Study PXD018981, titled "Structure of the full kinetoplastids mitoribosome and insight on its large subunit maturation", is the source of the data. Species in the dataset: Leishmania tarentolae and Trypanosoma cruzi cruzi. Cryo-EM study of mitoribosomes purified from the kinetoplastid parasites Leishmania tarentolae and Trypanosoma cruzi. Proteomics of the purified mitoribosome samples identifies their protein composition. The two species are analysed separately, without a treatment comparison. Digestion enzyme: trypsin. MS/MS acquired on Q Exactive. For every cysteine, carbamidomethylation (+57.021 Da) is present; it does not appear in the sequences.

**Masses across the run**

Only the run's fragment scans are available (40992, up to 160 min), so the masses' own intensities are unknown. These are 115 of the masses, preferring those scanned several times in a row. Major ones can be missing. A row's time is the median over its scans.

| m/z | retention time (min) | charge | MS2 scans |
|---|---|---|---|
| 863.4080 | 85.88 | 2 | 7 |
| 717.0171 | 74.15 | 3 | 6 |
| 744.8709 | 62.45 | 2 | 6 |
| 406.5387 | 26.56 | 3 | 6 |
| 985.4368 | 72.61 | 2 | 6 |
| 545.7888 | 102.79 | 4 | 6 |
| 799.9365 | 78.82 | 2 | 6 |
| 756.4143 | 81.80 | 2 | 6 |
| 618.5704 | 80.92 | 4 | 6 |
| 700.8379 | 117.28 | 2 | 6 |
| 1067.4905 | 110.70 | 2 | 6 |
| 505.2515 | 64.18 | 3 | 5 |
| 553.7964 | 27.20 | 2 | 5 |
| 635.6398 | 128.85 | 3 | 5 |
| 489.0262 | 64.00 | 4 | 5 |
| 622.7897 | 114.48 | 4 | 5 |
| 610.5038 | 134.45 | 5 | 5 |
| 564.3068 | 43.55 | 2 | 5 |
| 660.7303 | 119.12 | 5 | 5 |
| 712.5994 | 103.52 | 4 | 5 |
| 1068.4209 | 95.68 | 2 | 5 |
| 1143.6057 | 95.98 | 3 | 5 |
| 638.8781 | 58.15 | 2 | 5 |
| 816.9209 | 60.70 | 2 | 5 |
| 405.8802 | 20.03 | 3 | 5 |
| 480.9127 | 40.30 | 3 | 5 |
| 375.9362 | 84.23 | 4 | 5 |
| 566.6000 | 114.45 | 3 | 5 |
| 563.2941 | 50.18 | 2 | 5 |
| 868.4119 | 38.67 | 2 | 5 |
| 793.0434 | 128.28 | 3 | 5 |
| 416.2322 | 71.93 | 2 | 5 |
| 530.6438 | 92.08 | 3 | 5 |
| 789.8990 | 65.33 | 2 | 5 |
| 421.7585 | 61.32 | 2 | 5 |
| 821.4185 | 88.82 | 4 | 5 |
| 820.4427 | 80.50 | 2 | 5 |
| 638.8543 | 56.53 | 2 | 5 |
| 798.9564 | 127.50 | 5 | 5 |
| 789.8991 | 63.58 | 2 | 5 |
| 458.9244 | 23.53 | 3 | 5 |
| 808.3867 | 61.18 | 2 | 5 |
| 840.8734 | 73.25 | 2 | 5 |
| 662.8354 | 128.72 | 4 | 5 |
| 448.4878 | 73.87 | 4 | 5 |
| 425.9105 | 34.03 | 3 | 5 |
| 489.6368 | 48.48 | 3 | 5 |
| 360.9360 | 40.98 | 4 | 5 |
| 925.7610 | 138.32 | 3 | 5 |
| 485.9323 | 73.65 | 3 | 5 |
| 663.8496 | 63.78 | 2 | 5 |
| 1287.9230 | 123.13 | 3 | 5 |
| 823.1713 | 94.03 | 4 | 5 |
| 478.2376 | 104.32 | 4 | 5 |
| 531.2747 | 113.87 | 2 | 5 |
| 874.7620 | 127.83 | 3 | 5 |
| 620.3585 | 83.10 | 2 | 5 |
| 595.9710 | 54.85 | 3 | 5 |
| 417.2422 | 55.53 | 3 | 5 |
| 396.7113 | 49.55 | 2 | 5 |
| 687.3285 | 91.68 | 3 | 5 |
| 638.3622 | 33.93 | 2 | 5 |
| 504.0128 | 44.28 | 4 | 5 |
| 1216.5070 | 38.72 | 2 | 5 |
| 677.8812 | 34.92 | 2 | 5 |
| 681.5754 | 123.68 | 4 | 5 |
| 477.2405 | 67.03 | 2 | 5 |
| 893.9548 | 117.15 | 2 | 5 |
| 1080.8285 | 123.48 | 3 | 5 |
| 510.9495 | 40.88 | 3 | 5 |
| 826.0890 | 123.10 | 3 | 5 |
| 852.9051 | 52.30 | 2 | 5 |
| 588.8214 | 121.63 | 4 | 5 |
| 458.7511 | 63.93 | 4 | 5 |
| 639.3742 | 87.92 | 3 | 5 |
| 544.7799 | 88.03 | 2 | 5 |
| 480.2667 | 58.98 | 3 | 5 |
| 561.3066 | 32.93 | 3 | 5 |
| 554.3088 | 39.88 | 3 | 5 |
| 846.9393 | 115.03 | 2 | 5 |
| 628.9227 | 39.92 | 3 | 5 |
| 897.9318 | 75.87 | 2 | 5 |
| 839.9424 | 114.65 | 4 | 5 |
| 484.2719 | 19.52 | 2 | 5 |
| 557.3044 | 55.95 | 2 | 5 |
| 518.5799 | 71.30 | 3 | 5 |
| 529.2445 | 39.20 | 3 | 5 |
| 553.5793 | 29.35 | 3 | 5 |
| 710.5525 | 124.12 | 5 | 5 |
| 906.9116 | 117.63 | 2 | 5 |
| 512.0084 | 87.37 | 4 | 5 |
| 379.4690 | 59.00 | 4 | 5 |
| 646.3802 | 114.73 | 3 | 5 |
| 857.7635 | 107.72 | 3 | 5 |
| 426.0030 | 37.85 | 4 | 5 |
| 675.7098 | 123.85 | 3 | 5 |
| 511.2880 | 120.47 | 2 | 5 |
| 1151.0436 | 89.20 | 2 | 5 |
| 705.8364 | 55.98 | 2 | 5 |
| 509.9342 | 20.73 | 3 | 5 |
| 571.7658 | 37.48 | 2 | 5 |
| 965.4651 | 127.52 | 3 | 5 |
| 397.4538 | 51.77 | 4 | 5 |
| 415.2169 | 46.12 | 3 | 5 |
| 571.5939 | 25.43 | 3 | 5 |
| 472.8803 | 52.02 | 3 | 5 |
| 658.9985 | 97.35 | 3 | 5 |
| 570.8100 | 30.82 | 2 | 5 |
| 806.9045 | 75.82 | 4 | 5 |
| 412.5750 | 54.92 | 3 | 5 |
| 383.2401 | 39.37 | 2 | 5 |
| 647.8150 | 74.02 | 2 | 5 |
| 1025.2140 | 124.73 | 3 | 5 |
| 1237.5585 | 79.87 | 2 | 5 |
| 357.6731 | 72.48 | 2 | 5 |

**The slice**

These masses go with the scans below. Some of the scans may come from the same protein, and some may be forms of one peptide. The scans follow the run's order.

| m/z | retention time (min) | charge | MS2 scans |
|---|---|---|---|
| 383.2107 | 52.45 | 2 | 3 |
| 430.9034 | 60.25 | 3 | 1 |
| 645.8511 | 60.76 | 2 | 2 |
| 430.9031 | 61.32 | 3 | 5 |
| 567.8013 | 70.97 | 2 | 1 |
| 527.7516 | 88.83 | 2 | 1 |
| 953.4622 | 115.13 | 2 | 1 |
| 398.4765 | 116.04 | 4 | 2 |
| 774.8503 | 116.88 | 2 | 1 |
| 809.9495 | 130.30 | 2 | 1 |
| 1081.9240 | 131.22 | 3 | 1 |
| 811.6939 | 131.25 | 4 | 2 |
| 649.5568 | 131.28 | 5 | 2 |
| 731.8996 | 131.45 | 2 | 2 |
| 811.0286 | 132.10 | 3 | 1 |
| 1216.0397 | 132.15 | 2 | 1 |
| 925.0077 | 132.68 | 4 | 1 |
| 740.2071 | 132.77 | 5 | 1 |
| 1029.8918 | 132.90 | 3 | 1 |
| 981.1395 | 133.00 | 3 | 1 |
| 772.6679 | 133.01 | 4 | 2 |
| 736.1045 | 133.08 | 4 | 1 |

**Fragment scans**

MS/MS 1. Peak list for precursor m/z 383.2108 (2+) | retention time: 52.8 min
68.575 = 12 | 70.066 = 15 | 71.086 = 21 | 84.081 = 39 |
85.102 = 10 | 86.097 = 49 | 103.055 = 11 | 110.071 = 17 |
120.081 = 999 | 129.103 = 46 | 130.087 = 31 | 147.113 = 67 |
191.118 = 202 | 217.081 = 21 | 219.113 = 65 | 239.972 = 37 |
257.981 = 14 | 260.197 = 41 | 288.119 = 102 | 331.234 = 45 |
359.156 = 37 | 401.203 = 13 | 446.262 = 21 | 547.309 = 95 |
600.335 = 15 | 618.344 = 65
Putative peptide: FATDALK
Posterior probability: 0.99
Peak identities:
* 84.08 = K-NH3 immonium
* 86.10 = L/I immonium
* 120.08 = F immonium
* 129.10 = y1-H2O
* 130.09 = y1-NH3
* 147.11 = y1
* 191.12 = a2
* 217.08 = int. TD
* 219.11 = b2
* 260.20 = y2
* 288.12 = int. ATD
* 331.23 = y3
* 359.16 = int. ATDA
* 401.20 = int. TDAL
* 446.26 = y4
* 547.31 = y5
* 600.34 = y6-H2O
* 618.34 = y6

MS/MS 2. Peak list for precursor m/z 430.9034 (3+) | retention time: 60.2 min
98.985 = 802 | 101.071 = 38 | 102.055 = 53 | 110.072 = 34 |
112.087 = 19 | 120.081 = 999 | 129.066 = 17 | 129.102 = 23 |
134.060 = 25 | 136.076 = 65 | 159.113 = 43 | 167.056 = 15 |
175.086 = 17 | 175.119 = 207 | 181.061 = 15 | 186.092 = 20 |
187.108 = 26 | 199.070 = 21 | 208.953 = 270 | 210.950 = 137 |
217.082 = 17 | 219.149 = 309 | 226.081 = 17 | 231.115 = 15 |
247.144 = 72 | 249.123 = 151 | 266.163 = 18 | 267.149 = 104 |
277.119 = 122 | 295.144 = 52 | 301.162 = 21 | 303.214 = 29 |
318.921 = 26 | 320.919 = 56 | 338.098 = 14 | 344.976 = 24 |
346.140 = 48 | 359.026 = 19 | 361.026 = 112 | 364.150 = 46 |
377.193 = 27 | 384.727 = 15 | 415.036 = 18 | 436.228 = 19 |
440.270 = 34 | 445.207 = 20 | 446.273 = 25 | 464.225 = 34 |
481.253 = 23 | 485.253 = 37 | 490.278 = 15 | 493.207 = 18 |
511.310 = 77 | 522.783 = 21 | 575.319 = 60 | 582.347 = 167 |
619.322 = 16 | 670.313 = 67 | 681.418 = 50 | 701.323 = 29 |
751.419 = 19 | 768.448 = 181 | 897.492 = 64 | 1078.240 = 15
Putative peptide: VFFESVAAHKR
Posterior probability: 0.99
Peak identities:
* 102.06 = E immonium
* 110.07 = H immonium
* 112.09 = R-NH3 immonium
* 120.08 = F immonium
* 159.11 = int. SV-CO
* 175.12 = y1
* 187.11 = int. SV
* 199.07 = int. ES-H2O
* 217.08 = int. ES
* 219.15 = a2
* 247.14 = b2
* 249.12 = int. FE-CO
* 266.16 = int. HK
* 267.15 = int. FF-CO
* 277.12 = int. FE
* 295.14 = int. FF
* 303.21 = y2
* 346.14 = int. FES-H2O
* 364.15 = int. FES
* 384.73 = y7++
* 440.27 = y3
* 511.31 = y4
* 522.78 = y9++
* 582.35 = y5
* 681.42 = y6
* 751.42 = y7-NH3
* 768.45 = y7
* 897.49 = y8
Likely also present: RGSYQSEFYR, charge 3, m/z 431.54; its peaks: b3 301.16, b4 464.23, y3 485.25, y5 701.32

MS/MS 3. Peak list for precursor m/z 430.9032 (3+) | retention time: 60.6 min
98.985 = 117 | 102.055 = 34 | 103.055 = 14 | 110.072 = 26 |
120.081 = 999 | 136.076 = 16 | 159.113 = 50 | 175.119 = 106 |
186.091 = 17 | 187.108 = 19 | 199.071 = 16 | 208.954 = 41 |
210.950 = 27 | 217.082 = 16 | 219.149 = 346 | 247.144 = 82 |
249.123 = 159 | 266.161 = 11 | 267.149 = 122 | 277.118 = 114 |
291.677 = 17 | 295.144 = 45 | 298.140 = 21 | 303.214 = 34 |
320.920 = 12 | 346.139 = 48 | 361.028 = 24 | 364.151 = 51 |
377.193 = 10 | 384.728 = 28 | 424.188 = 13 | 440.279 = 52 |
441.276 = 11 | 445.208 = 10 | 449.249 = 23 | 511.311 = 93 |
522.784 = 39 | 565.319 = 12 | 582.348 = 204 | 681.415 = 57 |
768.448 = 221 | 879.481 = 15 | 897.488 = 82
Same precursor as scan 2 and at about the same time. The peaks in common include scan 2's y2, y4, y5, y6, y7, y7++, y8 and y9++.
Putative peptide: VFFESVAAHKR
Posterior probability: 0.99
Peak identities:
* 102.06 = E immonium
* 110.07 = H immonium
* 120.08 = F immonium
* 159.11 = int. SV-CO
* 175.12 = y1
* 187.11 = int. SV
* 199.07 = int. ES-H2O
* 217.08 = int. ES
* 219.15 = a2
* 247.14 = b2
* 249.12 = int. FE-CO
* 266.16 = int. HK
* 267.15 = int. FF-CO
* 277.12 = int. FE
* 291.68 = y5++
* 295.14 = int. FF
* 303.21 = y2
* 346.14 = int. FES-H2O
* 364.15 = int. FES
* 384.73 = y7++
* 424.19 = int. FFE
* 449.25 = y8++
* 511.31 = y4
* 522.78 = y9++
* 565.32 = y5-NH3
* 582.35 = y5
* 681.42 = y6
* 768.45 = y7
* 879.48 = y8-H2O
* 897.49 = y8

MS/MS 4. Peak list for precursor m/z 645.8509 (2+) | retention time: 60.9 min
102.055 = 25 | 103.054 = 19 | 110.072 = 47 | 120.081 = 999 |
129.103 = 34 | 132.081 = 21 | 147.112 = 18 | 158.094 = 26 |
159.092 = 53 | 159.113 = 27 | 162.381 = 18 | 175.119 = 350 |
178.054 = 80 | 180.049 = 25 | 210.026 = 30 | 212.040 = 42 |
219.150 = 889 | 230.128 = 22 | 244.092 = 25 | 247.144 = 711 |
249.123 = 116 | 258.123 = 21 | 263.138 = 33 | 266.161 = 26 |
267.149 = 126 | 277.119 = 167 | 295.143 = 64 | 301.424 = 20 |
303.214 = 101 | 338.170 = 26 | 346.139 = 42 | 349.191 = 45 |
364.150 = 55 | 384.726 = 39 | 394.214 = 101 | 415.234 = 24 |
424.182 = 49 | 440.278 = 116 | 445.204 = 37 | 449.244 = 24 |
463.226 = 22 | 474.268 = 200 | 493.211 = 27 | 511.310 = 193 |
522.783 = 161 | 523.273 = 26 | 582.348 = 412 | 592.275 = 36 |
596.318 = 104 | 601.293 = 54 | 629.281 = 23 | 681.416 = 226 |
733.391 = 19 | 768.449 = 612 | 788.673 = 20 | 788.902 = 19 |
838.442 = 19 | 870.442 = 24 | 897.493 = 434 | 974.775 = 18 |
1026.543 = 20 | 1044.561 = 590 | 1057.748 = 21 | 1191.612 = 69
The same neutral mass as scan 3, in a different charge state and at about the same time. The peaks in common include that scan's y4, y5, y6, y7, y7++, y8, y8++ and y9++.
Putative peptide: VFFESVAAHKR
Posterior probability: 0.99
Peak identities:
* 102.06 = E immonium
* 110.07 = H immonium
* 120.08 = F immonium
* 158.09 = y1-NH3
* 175.12 = y1
* 219.15 = a2
* 247.14 = b2
* 249.12 = int. FE-CO
* 266.16 = int. HK
* 267.15 = int. FF-CO
* 277.12 = int. FE
* 295.14 = int. FF
* 303.21 = y2
* 346.14 = int. FES-H2O
* 364.15 = int. FES
* 384.73 = y7++
* 394.21 = b3
* 440.28 = y3
* 449.24 = y8++
* 511.31 = y4
* 522.78 = y9++
* 582.35 = y5
* 592.28 = b5-H2O
* 596.32 = y10++
* 681.42 = y6
* 768.45 = y7
* 897.49 = y8
* 1026.54 = y9-H2O
* 1044.56 = y9

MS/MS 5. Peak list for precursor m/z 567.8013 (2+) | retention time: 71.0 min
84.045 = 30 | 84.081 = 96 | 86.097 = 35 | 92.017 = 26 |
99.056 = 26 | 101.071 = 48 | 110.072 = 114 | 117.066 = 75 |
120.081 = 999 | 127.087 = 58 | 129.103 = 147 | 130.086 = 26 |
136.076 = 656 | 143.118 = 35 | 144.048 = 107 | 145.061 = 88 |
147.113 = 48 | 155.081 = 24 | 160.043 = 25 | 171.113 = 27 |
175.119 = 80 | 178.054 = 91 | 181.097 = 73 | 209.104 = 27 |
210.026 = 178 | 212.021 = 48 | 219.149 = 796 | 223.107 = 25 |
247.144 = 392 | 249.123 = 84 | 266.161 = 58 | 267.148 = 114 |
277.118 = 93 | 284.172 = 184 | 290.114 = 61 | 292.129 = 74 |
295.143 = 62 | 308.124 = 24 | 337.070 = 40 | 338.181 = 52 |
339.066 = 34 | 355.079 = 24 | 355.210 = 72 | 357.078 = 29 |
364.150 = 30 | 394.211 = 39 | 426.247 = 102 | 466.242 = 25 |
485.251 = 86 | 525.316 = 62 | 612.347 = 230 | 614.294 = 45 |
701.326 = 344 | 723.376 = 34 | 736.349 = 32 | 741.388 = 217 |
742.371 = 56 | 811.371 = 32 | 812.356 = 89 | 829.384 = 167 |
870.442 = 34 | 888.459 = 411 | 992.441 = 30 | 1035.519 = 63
Relative to scan 4, this peptide measures about 156.10 Da lighter. Shared peaks include that scan's b2 and b3. Shifted by that mass: scan 4's y2 to 147.11 (y1 here), y3 to 284.17 (y2 here), y4 to 355.21 (y3 here), y5 to 426.25 (y4 here), y6 to 525.32 (y5 here).
Putative peptide: VFFESVAAHK
Posterior probability: 0.99
Peak identities:
* 84.05 = E-H2O immonium
* 84.08 = K-NH3 immonium
* 110.07 = H immonium
* 120.08 = F immonium
* 129.10 = y1-H2O
* 130.09 = y1-NH3
* 143.12 = int. VA-CO
* 147.11 = y1
* 171.11 = int. VA
* 209.10 = int. AH
* 219.15 = a2
* 247.14 = b2
* 249.12 = int. FE-CO
* 266.16 = y2-H2O
* 267.15 = y2-NH3
* 277.12 = int. FE
* 284.17 = y2
* 295.14 = int. FF
* 338.18 = y3-NH3
* 355.21 = y3
* 364.15 = int. FES
* 394.21 = b3
* 426.25 = y4
* 525.32 = y5
* 612.35 = y6
* 723.38 = y7-H2O
* 741.39 = y7
* 870.44 = y8-H2O
* 888.46 = y8
* 1035.52 = y9
Likely also present: GSYQSEFYR, charge 2, m/z 568.75; its peaks: b2 145.06, y1 175.12, b3 308.12, y3 485.25, y4 614.29, y5 701.33, y6 829.38

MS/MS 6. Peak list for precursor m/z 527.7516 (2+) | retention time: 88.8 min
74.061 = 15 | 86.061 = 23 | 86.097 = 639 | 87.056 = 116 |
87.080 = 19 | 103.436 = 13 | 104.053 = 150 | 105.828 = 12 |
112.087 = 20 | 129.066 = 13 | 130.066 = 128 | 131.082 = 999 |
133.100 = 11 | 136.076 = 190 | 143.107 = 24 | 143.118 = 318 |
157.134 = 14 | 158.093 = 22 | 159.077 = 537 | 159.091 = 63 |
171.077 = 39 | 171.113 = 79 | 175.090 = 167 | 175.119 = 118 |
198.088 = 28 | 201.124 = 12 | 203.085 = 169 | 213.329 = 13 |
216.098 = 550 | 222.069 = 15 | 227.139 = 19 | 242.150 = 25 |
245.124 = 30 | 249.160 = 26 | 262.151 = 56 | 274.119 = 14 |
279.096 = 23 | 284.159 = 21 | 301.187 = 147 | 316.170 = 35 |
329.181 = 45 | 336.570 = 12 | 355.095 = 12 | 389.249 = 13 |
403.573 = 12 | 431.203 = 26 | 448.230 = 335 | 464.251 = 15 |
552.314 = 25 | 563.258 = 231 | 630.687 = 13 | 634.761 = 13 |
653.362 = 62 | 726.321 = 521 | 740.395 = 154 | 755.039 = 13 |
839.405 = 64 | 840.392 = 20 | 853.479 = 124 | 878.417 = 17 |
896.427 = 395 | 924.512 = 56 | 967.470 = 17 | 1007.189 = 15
Putative peptide: SAGLYDWSR
Posterior probability: 0.99
Peak identities:
* 86.10 = L/I immonium
* 112.09 = R-NH3 immonium
* 129.07 = int. AG
* 131.08 = a2
* 136.08 = Y immonium
* 143.12 = int. GL-CO
* 158.09 = y1-NH3
* 159.08 = b2
* 159.09 = W immonium
* 171.11 = int. GL
* 175.12 = y1
* 198.09 = b3-H2O
* 216.10 = b3
* 242.15 = int. AGL
* 245.12 = y2-NH3
* 262.15 = y2
* 274.12 = int. WS
* 279.10 = int. YD
* 301.19 = a4
* 329.18 = b4
* 431.20 = y3-NH3
* 448.23 = y3
* 563.26 = y4
* 726.32 = y5
* 839.41 = y6
* 878.42 = y7-H2O
* 896.43 = y7
* 967.47 = y8
Likely also present: MALSTYTLR, charge 2, m/z 528.28; its peaks: b2 203.09, b3 316.17, y3 389.25, y4 552.31, y5 653.36, y6 740.40, y7 853.48, y8 924.51

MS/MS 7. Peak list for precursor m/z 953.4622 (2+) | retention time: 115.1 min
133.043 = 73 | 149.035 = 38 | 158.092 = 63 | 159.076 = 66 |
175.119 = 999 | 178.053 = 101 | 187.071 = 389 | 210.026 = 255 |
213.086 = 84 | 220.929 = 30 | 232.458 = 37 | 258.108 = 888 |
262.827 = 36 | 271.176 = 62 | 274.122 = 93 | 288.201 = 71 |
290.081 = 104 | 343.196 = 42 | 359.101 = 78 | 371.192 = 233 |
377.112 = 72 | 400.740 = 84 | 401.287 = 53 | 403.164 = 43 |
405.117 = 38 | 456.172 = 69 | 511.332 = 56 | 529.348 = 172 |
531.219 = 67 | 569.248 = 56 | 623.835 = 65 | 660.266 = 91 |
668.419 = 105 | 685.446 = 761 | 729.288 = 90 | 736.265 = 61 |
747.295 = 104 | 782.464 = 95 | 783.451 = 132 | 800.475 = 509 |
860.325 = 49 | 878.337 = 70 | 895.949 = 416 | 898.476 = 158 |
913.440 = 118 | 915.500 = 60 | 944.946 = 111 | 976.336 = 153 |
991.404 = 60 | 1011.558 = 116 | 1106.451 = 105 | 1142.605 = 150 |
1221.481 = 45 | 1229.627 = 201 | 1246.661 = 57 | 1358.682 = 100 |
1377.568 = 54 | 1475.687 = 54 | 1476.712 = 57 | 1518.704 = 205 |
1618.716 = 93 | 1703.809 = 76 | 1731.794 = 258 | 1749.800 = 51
Putative peptide: DAALCESMLDDRQLLR
Posterior probability: 0.99
Peak identities:
* 133.04 = C(cam) immonium
* 158.09 = y1-NH3
* 159.08 = a2
* 175.12 = y1
* 187.07 = b2
* 258.11 = b3
* 271.18 = y2-NH3
* 274.12 = int. LC
* 288.20 = y2
* 290.08 = int. CE
* 343.20 = a4
* 359.10 = int. CES-H2O
* 371.19 = b4
* 377.11 = int. CES
* 401.29 = y3
* 403.16 = int. LCE
* 511.33 = y4-H2O
* 529.35 = y4
* 531.22 = b5
* 623.84 = y10++
* 660.27 = b6
* 668.42 = y5-NH3
* 685.45 = y5
* 729.29 = b7-H2O
* 747.30 = b7
* 782.46 = y6-H2O
* 783.45 = y6-NH3
* 800.48 = y6
* 860.33 = b8-H2O
* 878.34 = b8
* 895.95 = y15++
* 898.48 = y7-NH3
* 915.50 = y7
* 944.95 = precursor-NH3++
* 1011.56 = y8-NH3
* 1106.45 = b10
* 1142.61 = y9-NH3
* 1221.48 = b11
* 1229.63 = y10-NH3
* 1246.66 = y10
* 1358.68 = y11-NH3
* 1377.57 = b12
* 1518.70 = y12-NH3
* 1618.72 = b14
* 1703.81 = a15
* 1731.79 = b15

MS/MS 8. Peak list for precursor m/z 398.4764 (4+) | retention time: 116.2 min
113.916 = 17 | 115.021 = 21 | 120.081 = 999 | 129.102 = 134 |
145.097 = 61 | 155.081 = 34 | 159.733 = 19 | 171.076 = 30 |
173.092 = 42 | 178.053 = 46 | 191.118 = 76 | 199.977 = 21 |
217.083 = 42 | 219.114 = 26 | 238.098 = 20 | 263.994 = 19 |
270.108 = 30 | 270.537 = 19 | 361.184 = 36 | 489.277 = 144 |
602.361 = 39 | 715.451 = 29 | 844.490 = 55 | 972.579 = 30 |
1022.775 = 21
Putative peptide: FATDALKELLGERK
Posterior probability: 0.90
Peak identities:
* 120.08 = F immonium
* 129.10 = y1-H2O
* 145.10 = int. AT-CO
* 155.08 = int. AT-H2O
* 173.09 = int. AT
* 191.12 = a2
* 217.08 = int. TD
* 219.11 = b2
* 489.28 = y4
* 602.36 = y5
* 715.45 = y6
* 844.49 = y7
* 972.58 = y8

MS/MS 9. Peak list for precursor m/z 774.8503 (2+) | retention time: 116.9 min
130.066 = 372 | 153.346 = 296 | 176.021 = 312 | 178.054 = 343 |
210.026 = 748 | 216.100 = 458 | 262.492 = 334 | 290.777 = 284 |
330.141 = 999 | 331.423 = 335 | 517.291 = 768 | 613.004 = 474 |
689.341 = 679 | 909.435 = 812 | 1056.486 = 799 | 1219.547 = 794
Putative peptide: NSQYFGYGDGVWR
Posterior probability: 0.90
Peak identities:
* 216.10 = int. SQ
* 330.14 = b3
* 517.29 = y4
* 689.34 = y6
* 909.44 = y8
* 1056.49 = y9
* 1219.55 = y10

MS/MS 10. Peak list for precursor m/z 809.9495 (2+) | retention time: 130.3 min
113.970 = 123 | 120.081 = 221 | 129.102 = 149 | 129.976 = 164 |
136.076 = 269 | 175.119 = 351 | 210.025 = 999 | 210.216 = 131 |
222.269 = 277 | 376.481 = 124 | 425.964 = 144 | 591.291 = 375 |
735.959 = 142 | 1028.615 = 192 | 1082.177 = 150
Putative peptide: RFATDALKELLGER
Posterior probability: 0.60
Peak identities:
* 120.08 = F immonium
* 175.12 = y1
* 591.29 = b5
* 1028.62 = y9

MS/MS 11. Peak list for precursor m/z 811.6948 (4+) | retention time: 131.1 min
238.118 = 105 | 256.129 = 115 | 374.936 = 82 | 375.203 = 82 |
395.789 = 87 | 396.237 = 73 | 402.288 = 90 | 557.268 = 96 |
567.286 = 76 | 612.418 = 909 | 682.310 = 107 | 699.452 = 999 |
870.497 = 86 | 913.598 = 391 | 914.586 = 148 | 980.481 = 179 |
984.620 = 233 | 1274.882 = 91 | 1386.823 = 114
Putative peptide: GASTHLDQGIVATEQHLVPSAFATLSPIVKR
Posterior probability: 0.90
Peak identities:
* 238.12 = int. PSA-H2O
* 256.13 = int. PSA
* 402.29 = y3
* 567.29 = b6
* 612.42 = y5
* 682.31 = b7
* 699.45 = y6
* 913.60 = y8
* 980.48 = b10
* 984.62 = y9
* 1386.82 = y13

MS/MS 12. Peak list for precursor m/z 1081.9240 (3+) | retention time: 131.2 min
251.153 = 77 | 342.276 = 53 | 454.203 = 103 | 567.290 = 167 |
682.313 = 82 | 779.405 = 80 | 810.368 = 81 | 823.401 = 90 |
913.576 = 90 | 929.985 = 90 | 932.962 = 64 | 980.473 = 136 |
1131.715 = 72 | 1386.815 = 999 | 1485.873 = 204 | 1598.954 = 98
Same neutral mass as scan 11, at another charge and at about the same time. The peaks in common include that scan's b6, b7, b10 and y13.
Putative peptide: GASTHLDQGIVATEQHLVPSAFATLSPIVKR
Posterior probability: 0.90
Peak identities:
* 454.20 = b5
* 567.29 = b6
* 682.31 = b7
* 810.37 = b8
* 823.40 = b16++
* 913.58 = y8
* 980.47 = b10
* 1386.82 = y13
* 1485.87 = y14
* 1598.95 = y15

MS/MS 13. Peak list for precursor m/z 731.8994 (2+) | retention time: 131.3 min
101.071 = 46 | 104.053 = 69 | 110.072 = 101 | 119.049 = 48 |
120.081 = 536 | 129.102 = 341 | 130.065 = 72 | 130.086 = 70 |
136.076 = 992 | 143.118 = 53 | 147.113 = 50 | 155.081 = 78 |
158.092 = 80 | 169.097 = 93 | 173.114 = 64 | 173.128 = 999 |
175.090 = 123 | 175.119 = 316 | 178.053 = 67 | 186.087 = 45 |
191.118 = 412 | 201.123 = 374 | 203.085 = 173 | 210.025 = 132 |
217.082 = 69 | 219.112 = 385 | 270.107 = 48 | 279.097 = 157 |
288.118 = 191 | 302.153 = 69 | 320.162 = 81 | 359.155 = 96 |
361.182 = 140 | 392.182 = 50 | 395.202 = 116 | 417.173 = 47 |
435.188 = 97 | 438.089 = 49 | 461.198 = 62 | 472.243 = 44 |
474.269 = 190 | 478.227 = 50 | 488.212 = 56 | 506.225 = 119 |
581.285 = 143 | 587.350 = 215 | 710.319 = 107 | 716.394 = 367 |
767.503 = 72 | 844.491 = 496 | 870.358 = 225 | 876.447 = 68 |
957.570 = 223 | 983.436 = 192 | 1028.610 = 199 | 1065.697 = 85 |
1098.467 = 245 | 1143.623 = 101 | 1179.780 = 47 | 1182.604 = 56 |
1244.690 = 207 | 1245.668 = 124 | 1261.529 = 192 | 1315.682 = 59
Relative to scan 8, this peptide measures about 128.09 Da lighter. Shared peaks include that scan's b2. Shifted by that mass: scan 8's y4 to 361.18 (y3 here), y5 to 474.27 (y4 here), y6 to 587.35 (y5 here), y7 to 716.39 (y6 here), y8 to 844.49 (y7 here).
Putative peptide: FATDALKELLGER
Posterior probability: 0.99
Peak identities:
* 120.08 = F immonium
* 158.09 = y1-NH3
* 175.12 = y1
* 191.12 = a2
* 217.08 = int. TD
* 219.11 = b2
* 270.11 = int. ATD-H2O
* 288.12 = int. ATD
* 302.15 = b3-H2O
* 320.16 = b3
* 359.16 = int. ATDA
* 361.18 = y3
* 417.17 = b4-H2O
* 435.19 = b4
* 474.27 = y4
* 478.23 = a5
* 488.21 = b5-H2O
* 506.23 = b5
* 587.35 = y5
* 716.39 = y6
* 844.49 = y7
* 876.45 = b8
* 957.57 = y8
* 1028.61 = y9
* 1143.62 = y10
* 1244.69 = y11
Likely also present: SLYDLCEWGYR, charge 2, m/z 731.33; its peaks: b2 201.12, y3 395.20, y4 581.29, y6 870.36, y7 983.44, y8 1098.47, y9 1261.53

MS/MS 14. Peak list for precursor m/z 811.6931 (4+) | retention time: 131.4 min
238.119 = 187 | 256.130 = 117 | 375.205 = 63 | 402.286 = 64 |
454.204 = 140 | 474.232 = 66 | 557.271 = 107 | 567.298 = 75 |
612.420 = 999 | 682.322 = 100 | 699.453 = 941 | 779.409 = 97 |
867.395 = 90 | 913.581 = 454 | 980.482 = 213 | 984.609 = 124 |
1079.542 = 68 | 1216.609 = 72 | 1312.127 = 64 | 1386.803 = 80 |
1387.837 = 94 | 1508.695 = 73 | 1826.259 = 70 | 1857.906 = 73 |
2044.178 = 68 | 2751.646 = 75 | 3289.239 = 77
The same precursor as scan 11 and at about the same time. Shared peaks include that scan's b7, b10, y3, y5, y6, y8, y9 and y13.
Putative peptide: GASTHLDQGIVATEQHLVPSAFATLSPIVKR
Posterior probability: 0.90
Peak identities:
* 238.12 = int. PSA-H2O
* 256.13 = int. PSA
* 402.29 = y3
* 454.20 = b5
* 474.23 = int. PSAFA
* 567.30 = b6
* 612.42 = y5
* 682.32 = b7
* 699.45 = y6
* 867.40 = b9
* 913.58 = y8
* 980.48 = b10
* 984.61 = y9
* 1079.54 = b11
* 1216.61 = b24++
* 1386.80 = y13

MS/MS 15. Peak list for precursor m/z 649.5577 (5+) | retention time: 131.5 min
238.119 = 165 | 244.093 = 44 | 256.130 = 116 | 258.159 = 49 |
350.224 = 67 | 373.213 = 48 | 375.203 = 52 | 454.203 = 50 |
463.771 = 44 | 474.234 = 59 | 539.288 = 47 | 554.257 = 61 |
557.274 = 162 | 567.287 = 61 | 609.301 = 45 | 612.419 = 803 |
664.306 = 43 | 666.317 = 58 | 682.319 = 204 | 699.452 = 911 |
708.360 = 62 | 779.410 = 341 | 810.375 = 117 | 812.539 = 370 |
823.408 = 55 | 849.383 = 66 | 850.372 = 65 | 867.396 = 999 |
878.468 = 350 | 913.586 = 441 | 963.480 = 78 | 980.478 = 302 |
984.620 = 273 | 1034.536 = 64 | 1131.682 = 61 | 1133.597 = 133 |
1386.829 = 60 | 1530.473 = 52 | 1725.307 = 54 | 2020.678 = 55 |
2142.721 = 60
The same neutral mass as scan 12, at another charge and at about the same time. Recurring here: scan 12's b5, b6, b7, b8, b10, b16++, y8 and y13.
Putative peptide: GASTHLDQGIVATEQHLVPSAFATLSPIVKR
Posterior probability: 0.90
Peak identities:
* 238.12 = int. PSA-H2O
* 244.09 = int. DQ
* 256.13 = int. PSA
* 350.22 = y6++
* 454.20 = b5
* 474.23 = int. PSAFA
* 567.29 = b6
* 612.42 = y5
* 664.31 = b7-H2O
* 682.32 = b7
* 699.45 = y6
* 810.38 = b8
* 812.54 = y7
* 823.41 = b16++
* 849.38 = b9-H2O
* 850.37 = b9-NH3
* 867.40 = b9
* 913.59 = y8
* 980.48 = b10
* 984.62 = y9
* 1131.68 = y10
* 1386.83 = y13

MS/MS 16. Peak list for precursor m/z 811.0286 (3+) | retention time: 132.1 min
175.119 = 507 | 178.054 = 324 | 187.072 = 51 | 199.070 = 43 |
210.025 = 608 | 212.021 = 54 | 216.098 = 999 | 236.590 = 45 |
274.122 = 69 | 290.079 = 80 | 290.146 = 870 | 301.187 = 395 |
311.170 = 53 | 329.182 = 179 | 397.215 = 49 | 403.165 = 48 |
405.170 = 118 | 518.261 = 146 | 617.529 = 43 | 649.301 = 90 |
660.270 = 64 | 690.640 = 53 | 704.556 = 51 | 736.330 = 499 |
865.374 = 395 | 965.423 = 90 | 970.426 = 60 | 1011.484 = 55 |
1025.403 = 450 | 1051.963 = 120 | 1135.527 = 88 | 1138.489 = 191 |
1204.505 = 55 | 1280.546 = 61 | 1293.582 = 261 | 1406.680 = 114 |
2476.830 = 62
Compared with scan 6, this peptide measures about 1376.58 Da heavier. Recurring here: that scan's b3, b4 and y1.
Putative peptide: SAGLYDWSRDAALCESMLDDR
Posterior probability: 0.99
Peak identities:
* 175.12 = y1
* 187.07 = int. DA
* 216.10 = b3
* 274.12 = int. LC
* 290.08 = int. CE
* 290.15 = y2
* 301.19 = a4
* 311.17 = b4-H2O
* 329.18 = b4
* 403.17 = int. LCE
* 405.17 = y3
* 518.26 = y4
* 649.30 = y5
* 736.33 = y6
* 865.37 = y7
* 970.43 = y16++
* 1025.40 = y8
* 1051.96 = y17++
* 1138.49 = y9
* 1280.55 = y11
* 1293.58 = b12
* 1406.68 = b13

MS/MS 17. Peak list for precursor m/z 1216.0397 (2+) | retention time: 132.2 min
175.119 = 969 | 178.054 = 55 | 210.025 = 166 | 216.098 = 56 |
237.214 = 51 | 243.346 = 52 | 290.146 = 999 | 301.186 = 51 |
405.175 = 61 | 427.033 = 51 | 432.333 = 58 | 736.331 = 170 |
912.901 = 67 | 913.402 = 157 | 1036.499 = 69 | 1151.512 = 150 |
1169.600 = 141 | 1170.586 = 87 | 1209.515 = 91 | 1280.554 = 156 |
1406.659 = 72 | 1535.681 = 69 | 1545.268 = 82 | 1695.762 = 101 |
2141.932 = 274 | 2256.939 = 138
The same neutral mass as scan 16, at another charge and at about the same time. Shared peaks include that scan's b3, b13, y1, y2, y3, y6 and y11.
Putative peptide: SAGLYDWSRDAALCESMLDDR
Posterior probability: 0.99
Peak identities:
* 175.12 = y1
* 216.10 = b3
* 290.15 = y2
* 405.18 = y3
* 736.33 = y6
* 912.90 = y15++
* 1036.50 = b9
* 1151.51 = b10
* 1209.52 = y10
* 1280.55 = y11
* 1406.66 = b13
* 1695.76 = b15
* 2141.93 = b19
* 2256.94 = b20

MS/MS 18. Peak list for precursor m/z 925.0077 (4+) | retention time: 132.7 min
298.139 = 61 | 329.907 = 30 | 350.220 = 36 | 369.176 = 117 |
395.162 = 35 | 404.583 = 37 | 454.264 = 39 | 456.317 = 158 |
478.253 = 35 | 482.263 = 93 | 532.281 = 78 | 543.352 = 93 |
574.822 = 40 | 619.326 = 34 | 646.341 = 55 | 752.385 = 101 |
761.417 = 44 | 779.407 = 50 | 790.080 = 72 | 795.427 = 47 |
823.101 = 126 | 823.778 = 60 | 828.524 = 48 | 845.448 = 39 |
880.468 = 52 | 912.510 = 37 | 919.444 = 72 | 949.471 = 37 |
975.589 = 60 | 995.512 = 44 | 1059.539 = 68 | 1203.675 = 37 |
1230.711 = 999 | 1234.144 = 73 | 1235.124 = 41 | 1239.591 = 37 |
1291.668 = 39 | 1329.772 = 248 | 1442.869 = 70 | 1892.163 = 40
Putative peptide: APAELKGASTHLDQGIVATEQHLVPSAFATLSPIVK
Posterior probability: 0.90
Peak identities:
* 298.14 = int. PAE
* 350.22 = int. HLV
* 369.18 = b4
* 454.26 = a5
* 456.32 = y4
* 482.26 = b5
* 532.28 = b11++
* 543.35 = y5
* 646.34 = b13++
* 752.39 = b22+++
* 790.08 = b23+++
* 795.43 = b16++
* 823.10 = b24+++
* 828.52 = y8
* 880.47 = b18++
* 975.59 = y9
* 995.51 = b20++
* 1059.54 = b21++
* 1203.68 = y23++
* 1230.71 = y12
* 1234.14 = b24++
* 1291.67 = b13
* 1329.77 = y13
* 1442.87 = y14

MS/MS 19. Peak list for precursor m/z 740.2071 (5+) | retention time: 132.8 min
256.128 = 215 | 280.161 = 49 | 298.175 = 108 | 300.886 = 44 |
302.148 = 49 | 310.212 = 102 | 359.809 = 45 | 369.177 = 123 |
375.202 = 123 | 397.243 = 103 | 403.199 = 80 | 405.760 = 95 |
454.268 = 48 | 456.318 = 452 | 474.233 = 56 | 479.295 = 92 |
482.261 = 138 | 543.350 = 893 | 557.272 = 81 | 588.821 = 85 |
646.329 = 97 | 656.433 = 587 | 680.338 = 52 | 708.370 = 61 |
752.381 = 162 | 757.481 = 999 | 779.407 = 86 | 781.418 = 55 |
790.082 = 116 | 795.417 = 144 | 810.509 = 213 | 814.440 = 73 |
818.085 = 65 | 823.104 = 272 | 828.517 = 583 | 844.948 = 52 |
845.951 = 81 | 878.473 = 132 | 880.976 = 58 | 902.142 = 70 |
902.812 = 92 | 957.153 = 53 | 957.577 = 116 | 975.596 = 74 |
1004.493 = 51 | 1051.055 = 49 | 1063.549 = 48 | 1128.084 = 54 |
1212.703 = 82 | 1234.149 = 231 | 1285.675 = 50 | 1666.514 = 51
The same neutral mass as scan 18, in a different charge state and at about the same time. Recurring here: that scan's b16++, b22+++, b23+++, b24++, b24+++, y4, y5 and y8.
Putative peptide: APAELKGASTHLDQGIVATEQHLVPSAFATLSPIVK
Posterior probability: 0.90
Peak identities:
* 256.13 = int. PSA
* 298.18 = int. LSP
* 310.21 = int. LVP
* 369.18 = b4
* 397.24 = int. LVPS
* 403.20 = int. PSAF
* 405.76 = y8-H2O++
* 454.27 = a5
* 456.32 = y4
* 474.23 = int. PSAFA
* 479.30 = y9-H2O++
* 482.26 = b5
* 543.35 = y5
* 588.82 = b12++
* 646.33 = b13++
* 656.43 = y6
* 752.38 = b22+++
* 757.48 = y7
* 790.08 = b23+++
* 795.42 = b16++
* 810.51 = y8-H2O
* 823.10 = b24+++
* 828.52 = y8
* 844.95 = b17++
* 957.58 = y9-H2O
* 1063.55 = b11
* 1212.70 = y12-H2O
* 1234.15 = b24++

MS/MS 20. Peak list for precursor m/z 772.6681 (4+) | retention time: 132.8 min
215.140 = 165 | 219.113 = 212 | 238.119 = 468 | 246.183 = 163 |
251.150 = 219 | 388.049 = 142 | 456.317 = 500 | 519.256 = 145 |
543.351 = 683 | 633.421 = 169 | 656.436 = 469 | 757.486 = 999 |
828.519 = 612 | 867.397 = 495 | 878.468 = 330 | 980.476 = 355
Against scan 14, the neutral mass is about 156.10 Da lighter. Recurring here: scan 14's b9 and b10. Moved by the same mass: scan 14's y3 to 246.18 (y2 here), y5 to 456.32 (y4 here), y6 to 543.35 (y5 here), y8 to 757.49 (y7 here), y9 to 828.52 (y8 here).
Putative peptide: GASTHLDQGIVATEQHLVPSAFATLSPIVK
Posterior probability: 0.90
Peak identities:
* 215.14 = int. TL
* 219.11 = int. AF
* 246.18 = y2
* 251.15 = int. HL
* 456.32 = y4
* 543.35 = y5
* 656.44 = y6
* 757.49 = y7
* 828.52 = y8
* 867.40 = b9
* 980.48 = b10

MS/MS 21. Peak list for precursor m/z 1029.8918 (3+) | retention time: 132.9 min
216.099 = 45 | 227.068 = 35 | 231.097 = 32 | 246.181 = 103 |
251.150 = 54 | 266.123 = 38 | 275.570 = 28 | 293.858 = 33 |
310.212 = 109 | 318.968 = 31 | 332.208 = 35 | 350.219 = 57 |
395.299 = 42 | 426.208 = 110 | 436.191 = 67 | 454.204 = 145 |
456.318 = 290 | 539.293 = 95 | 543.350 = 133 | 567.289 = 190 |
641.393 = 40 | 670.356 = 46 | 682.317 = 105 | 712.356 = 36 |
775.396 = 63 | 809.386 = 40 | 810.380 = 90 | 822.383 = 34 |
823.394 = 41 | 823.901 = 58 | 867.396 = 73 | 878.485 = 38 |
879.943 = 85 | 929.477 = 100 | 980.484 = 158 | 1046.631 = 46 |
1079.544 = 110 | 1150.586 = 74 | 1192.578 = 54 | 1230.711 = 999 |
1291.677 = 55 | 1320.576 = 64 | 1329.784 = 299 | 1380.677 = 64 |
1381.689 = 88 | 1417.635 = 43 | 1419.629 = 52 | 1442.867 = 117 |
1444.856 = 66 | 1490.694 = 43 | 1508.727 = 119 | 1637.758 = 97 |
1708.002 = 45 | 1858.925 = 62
Same neutral mass as scan 20, at another charge and at about the same time. Recurring here: scan 20's b9, b10, y2, y4 and y5.
Putative peptide: GASTHLDQGIVATEQHLVPSAFATLSPIVK
Posterior probability: 0.99
Peak identities:
* 216.10 = b3
* 231.10 = int. TE
* 246.18 = y2
* 251.15 = int. HL
* 266.12 = int. QH
* 310.21 = int. LVP
* 350.22 = int. HLV
* 426.21 = a5
* 436.19 = b5-H2O
* 454.20 = b5
* 456.32 = y4
* 539.29 = a6
* 543.35 = y5
* 567.29 = b6
* 682.32 = b7
* 810.38 = b8
* 823.39 = b16++
* 823.90 = b16++ isotope
* 867.40 = b9
* 879.94 = b17++
* 929.48 = b18++
* 980.48 = b10
* 1046.63 = y10
* 1079.54 = b11
* 1150.59 = b12
* 1230.71 = y12
* 1329.78 = y13
* 1380.68 = b14
* 1381.69 = b14 isotope
* 1442.87 = y14
* 1508.73 = b15

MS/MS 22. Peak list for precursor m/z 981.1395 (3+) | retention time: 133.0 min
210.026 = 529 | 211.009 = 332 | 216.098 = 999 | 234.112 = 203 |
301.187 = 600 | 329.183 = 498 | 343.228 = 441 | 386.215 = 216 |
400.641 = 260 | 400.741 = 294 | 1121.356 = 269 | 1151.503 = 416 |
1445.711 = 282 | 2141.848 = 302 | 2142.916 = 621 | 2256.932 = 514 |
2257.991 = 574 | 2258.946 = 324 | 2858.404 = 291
Putative peptide: SAGLYDWSRDAALCESMLDDRQLLR
Posterior probability: 0.60
Peak identities:
* 216.10 = b3
* 301.19 = a4
* 329.18 = b4
* 343.23 = y5++
* 400.74 = y6++
* 1151.50 = b10

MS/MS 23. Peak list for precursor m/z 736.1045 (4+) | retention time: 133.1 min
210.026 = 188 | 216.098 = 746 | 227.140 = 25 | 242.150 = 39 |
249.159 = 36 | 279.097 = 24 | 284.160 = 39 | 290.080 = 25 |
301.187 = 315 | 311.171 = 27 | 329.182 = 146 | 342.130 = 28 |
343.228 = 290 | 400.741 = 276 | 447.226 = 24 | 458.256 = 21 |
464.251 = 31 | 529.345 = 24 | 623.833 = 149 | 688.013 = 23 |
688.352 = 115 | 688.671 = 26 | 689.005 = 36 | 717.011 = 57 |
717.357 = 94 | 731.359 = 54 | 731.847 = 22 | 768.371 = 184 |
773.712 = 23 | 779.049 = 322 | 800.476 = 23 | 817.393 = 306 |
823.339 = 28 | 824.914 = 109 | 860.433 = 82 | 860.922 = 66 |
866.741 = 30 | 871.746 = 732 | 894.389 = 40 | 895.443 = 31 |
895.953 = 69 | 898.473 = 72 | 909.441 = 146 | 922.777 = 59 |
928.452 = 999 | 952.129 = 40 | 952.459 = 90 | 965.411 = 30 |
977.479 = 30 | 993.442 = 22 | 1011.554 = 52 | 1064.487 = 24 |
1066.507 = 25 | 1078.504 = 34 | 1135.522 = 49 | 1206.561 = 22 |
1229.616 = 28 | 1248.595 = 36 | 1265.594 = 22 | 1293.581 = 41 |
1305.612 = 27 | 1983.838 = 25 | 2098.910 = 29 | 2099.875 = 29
Compared with scan 16, the neutral mass is about 510.32 Da heavier. The peaks in common include that scan's b3, b4 and b12. Shifted by that mass: scan 16's y2 to 800.48 (y6 here).
Putative peptide: SAGLYDWSRDAALCESMLDDRQLLR
Posterior probability: 0.99
Peak identities:
* 216.10 = b3
* 242.15 = int. QL
* 279.10 = int. YD
* 290.08 = int. CE
* 301.19 = a4
* 311.17 = b4-H2O
* 329.18 = b4
* 343.23 = y5++
* 400.74 = y6++
* 458.26 = y7++
* 529.35 = y4
* 623.83 = y10++
* 688.01 = y17+++
* 688.35 = y11++
* 731.85 = precursor-NH3++++
* 768.37 = y12++
* 779.05 = y19+++
* 800.48 = y6
* 817.39 = y20+++
* 824.91 = y13++
* 860.43 = y14++
* 871.75 = y21+++
* 895.95 = y15++
* 898.47 = y7-NH3
* 909.44 = y22+++
* 928.45 = y23+++
* 952.13 = y24+++
* 952.46 = y24+++ isotope
* 1011.55 = y8-NH3
* 1066.51 = y18-NH3++
* 1265.59 = a12
* 1293.58 = b12

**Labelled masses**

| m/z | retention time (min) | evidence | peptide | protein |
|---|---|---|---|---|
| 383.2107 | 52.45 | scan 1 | FATDALK | Uncharacterized protein (A0A640KK59) |
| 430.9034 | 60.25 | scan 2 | VFFESVAAHKR | Uncharacterized protein (A0A640KK59) |
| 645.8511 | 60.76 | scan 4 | VFFESVAAHKR | Uncharacterized protein (A0A640KK59) |
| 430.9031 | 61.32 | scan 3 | VFFESVAAHKR | Uncharacterized protein (A0A640KK59) |
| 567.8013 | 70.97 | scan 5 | VFFESVAAHK | Uncharacterized protein (A0A640KK59) |
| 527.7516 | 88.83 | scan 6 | SAGLYDWSR | Uncharacterized protein (A0A640KK59) |
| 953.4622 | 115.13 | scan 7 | DAALCESMLDDRQLLR | Uncharacterized protein (A0A640KK59) |
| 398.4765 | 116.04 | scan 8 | FATDALKELLGERK | Uncharacterized protein (A0A640KK59) |
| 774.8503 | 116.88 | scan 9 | NSQYFGYGDGVWR | Uncharacterized protein (A0A640KK59) |
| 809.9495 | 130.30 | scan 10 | RFATDALKELLGER (uncertain) | Uncharacterized protein (A0A640KK59), if the peptide is right |
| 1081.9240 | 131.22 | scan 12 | GASTHLDQGIVATEQHLVPSAFATLSPIVKR | Uncharacterized protein (A0A640KK59) |
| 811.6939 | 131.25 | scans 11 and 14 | GASTHLDQGIVATEQHLVPSAFATLSPIVKR | Uncharacterized protein (A0A640KK59) |
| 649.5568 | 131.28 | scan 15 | GASTHLDQGIVATEQHLVPSAFATLSPIVKR | Uncharacterized protein (A0A640KK59) |
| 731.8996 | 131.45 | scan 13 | FATDALKELLGER | Uncharacterized protein (A0A640KK59) |
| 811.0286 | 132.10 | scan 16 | SAGLYDWSRDAALCESMLDDR | Uncharacterized protein (A0A640KK59) |
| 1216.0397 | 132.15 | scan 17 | SAGLYDWSRDAALCESMLDDR | Uncharacterized protein (A0A640KK59) |
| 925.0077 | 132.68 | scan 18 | APAELKGASTHLDQGIVATEQHLVPSAFATLSPIVK | Uncharacterized protein (A0A640KK59) |
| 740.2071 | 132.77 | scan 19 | APAELKGASTHLDQGIVATEQHLVPSAFATLSPIVK | Uncharacterized protein (A0A640KK59) |
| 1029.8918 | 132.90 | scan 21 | GASTHLDQGIVATEQHLVPSAFATLSPIVK | Uncharacterized protein (A0A640KK59) |
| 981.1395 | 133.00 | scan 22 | SAGLYDWSRDAALCESMLDDRQLLR (uncertain) | Uncharacterized protein (A0A640KK59), if the peptide is right |
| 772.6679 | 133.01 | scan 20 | GASTHLDQGIVATEQHLVPSAFATLSPIVK | Uncharacterized protein (A0A640KK59) |
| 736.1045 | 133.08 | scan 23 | SAGLYDWSRDAALCESMLDDRQLLR | Uncharacterized protein (A0A640KK59) |

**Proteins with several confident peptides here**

- Scans 1, 2, 3, 4, 5, 6, 7, 8, 9, 11, 12, 13, 14, 15, 16, 17, 18, 19, 20, 21 and 23: 13 peptides of Uncharacterized protein (LtaPh_2706400, A0A640KK59). These scans cover residues 268-291, 343-379, 381-394 and 405-429 of its 891 residues. Scans 10 and 22 may belong here too.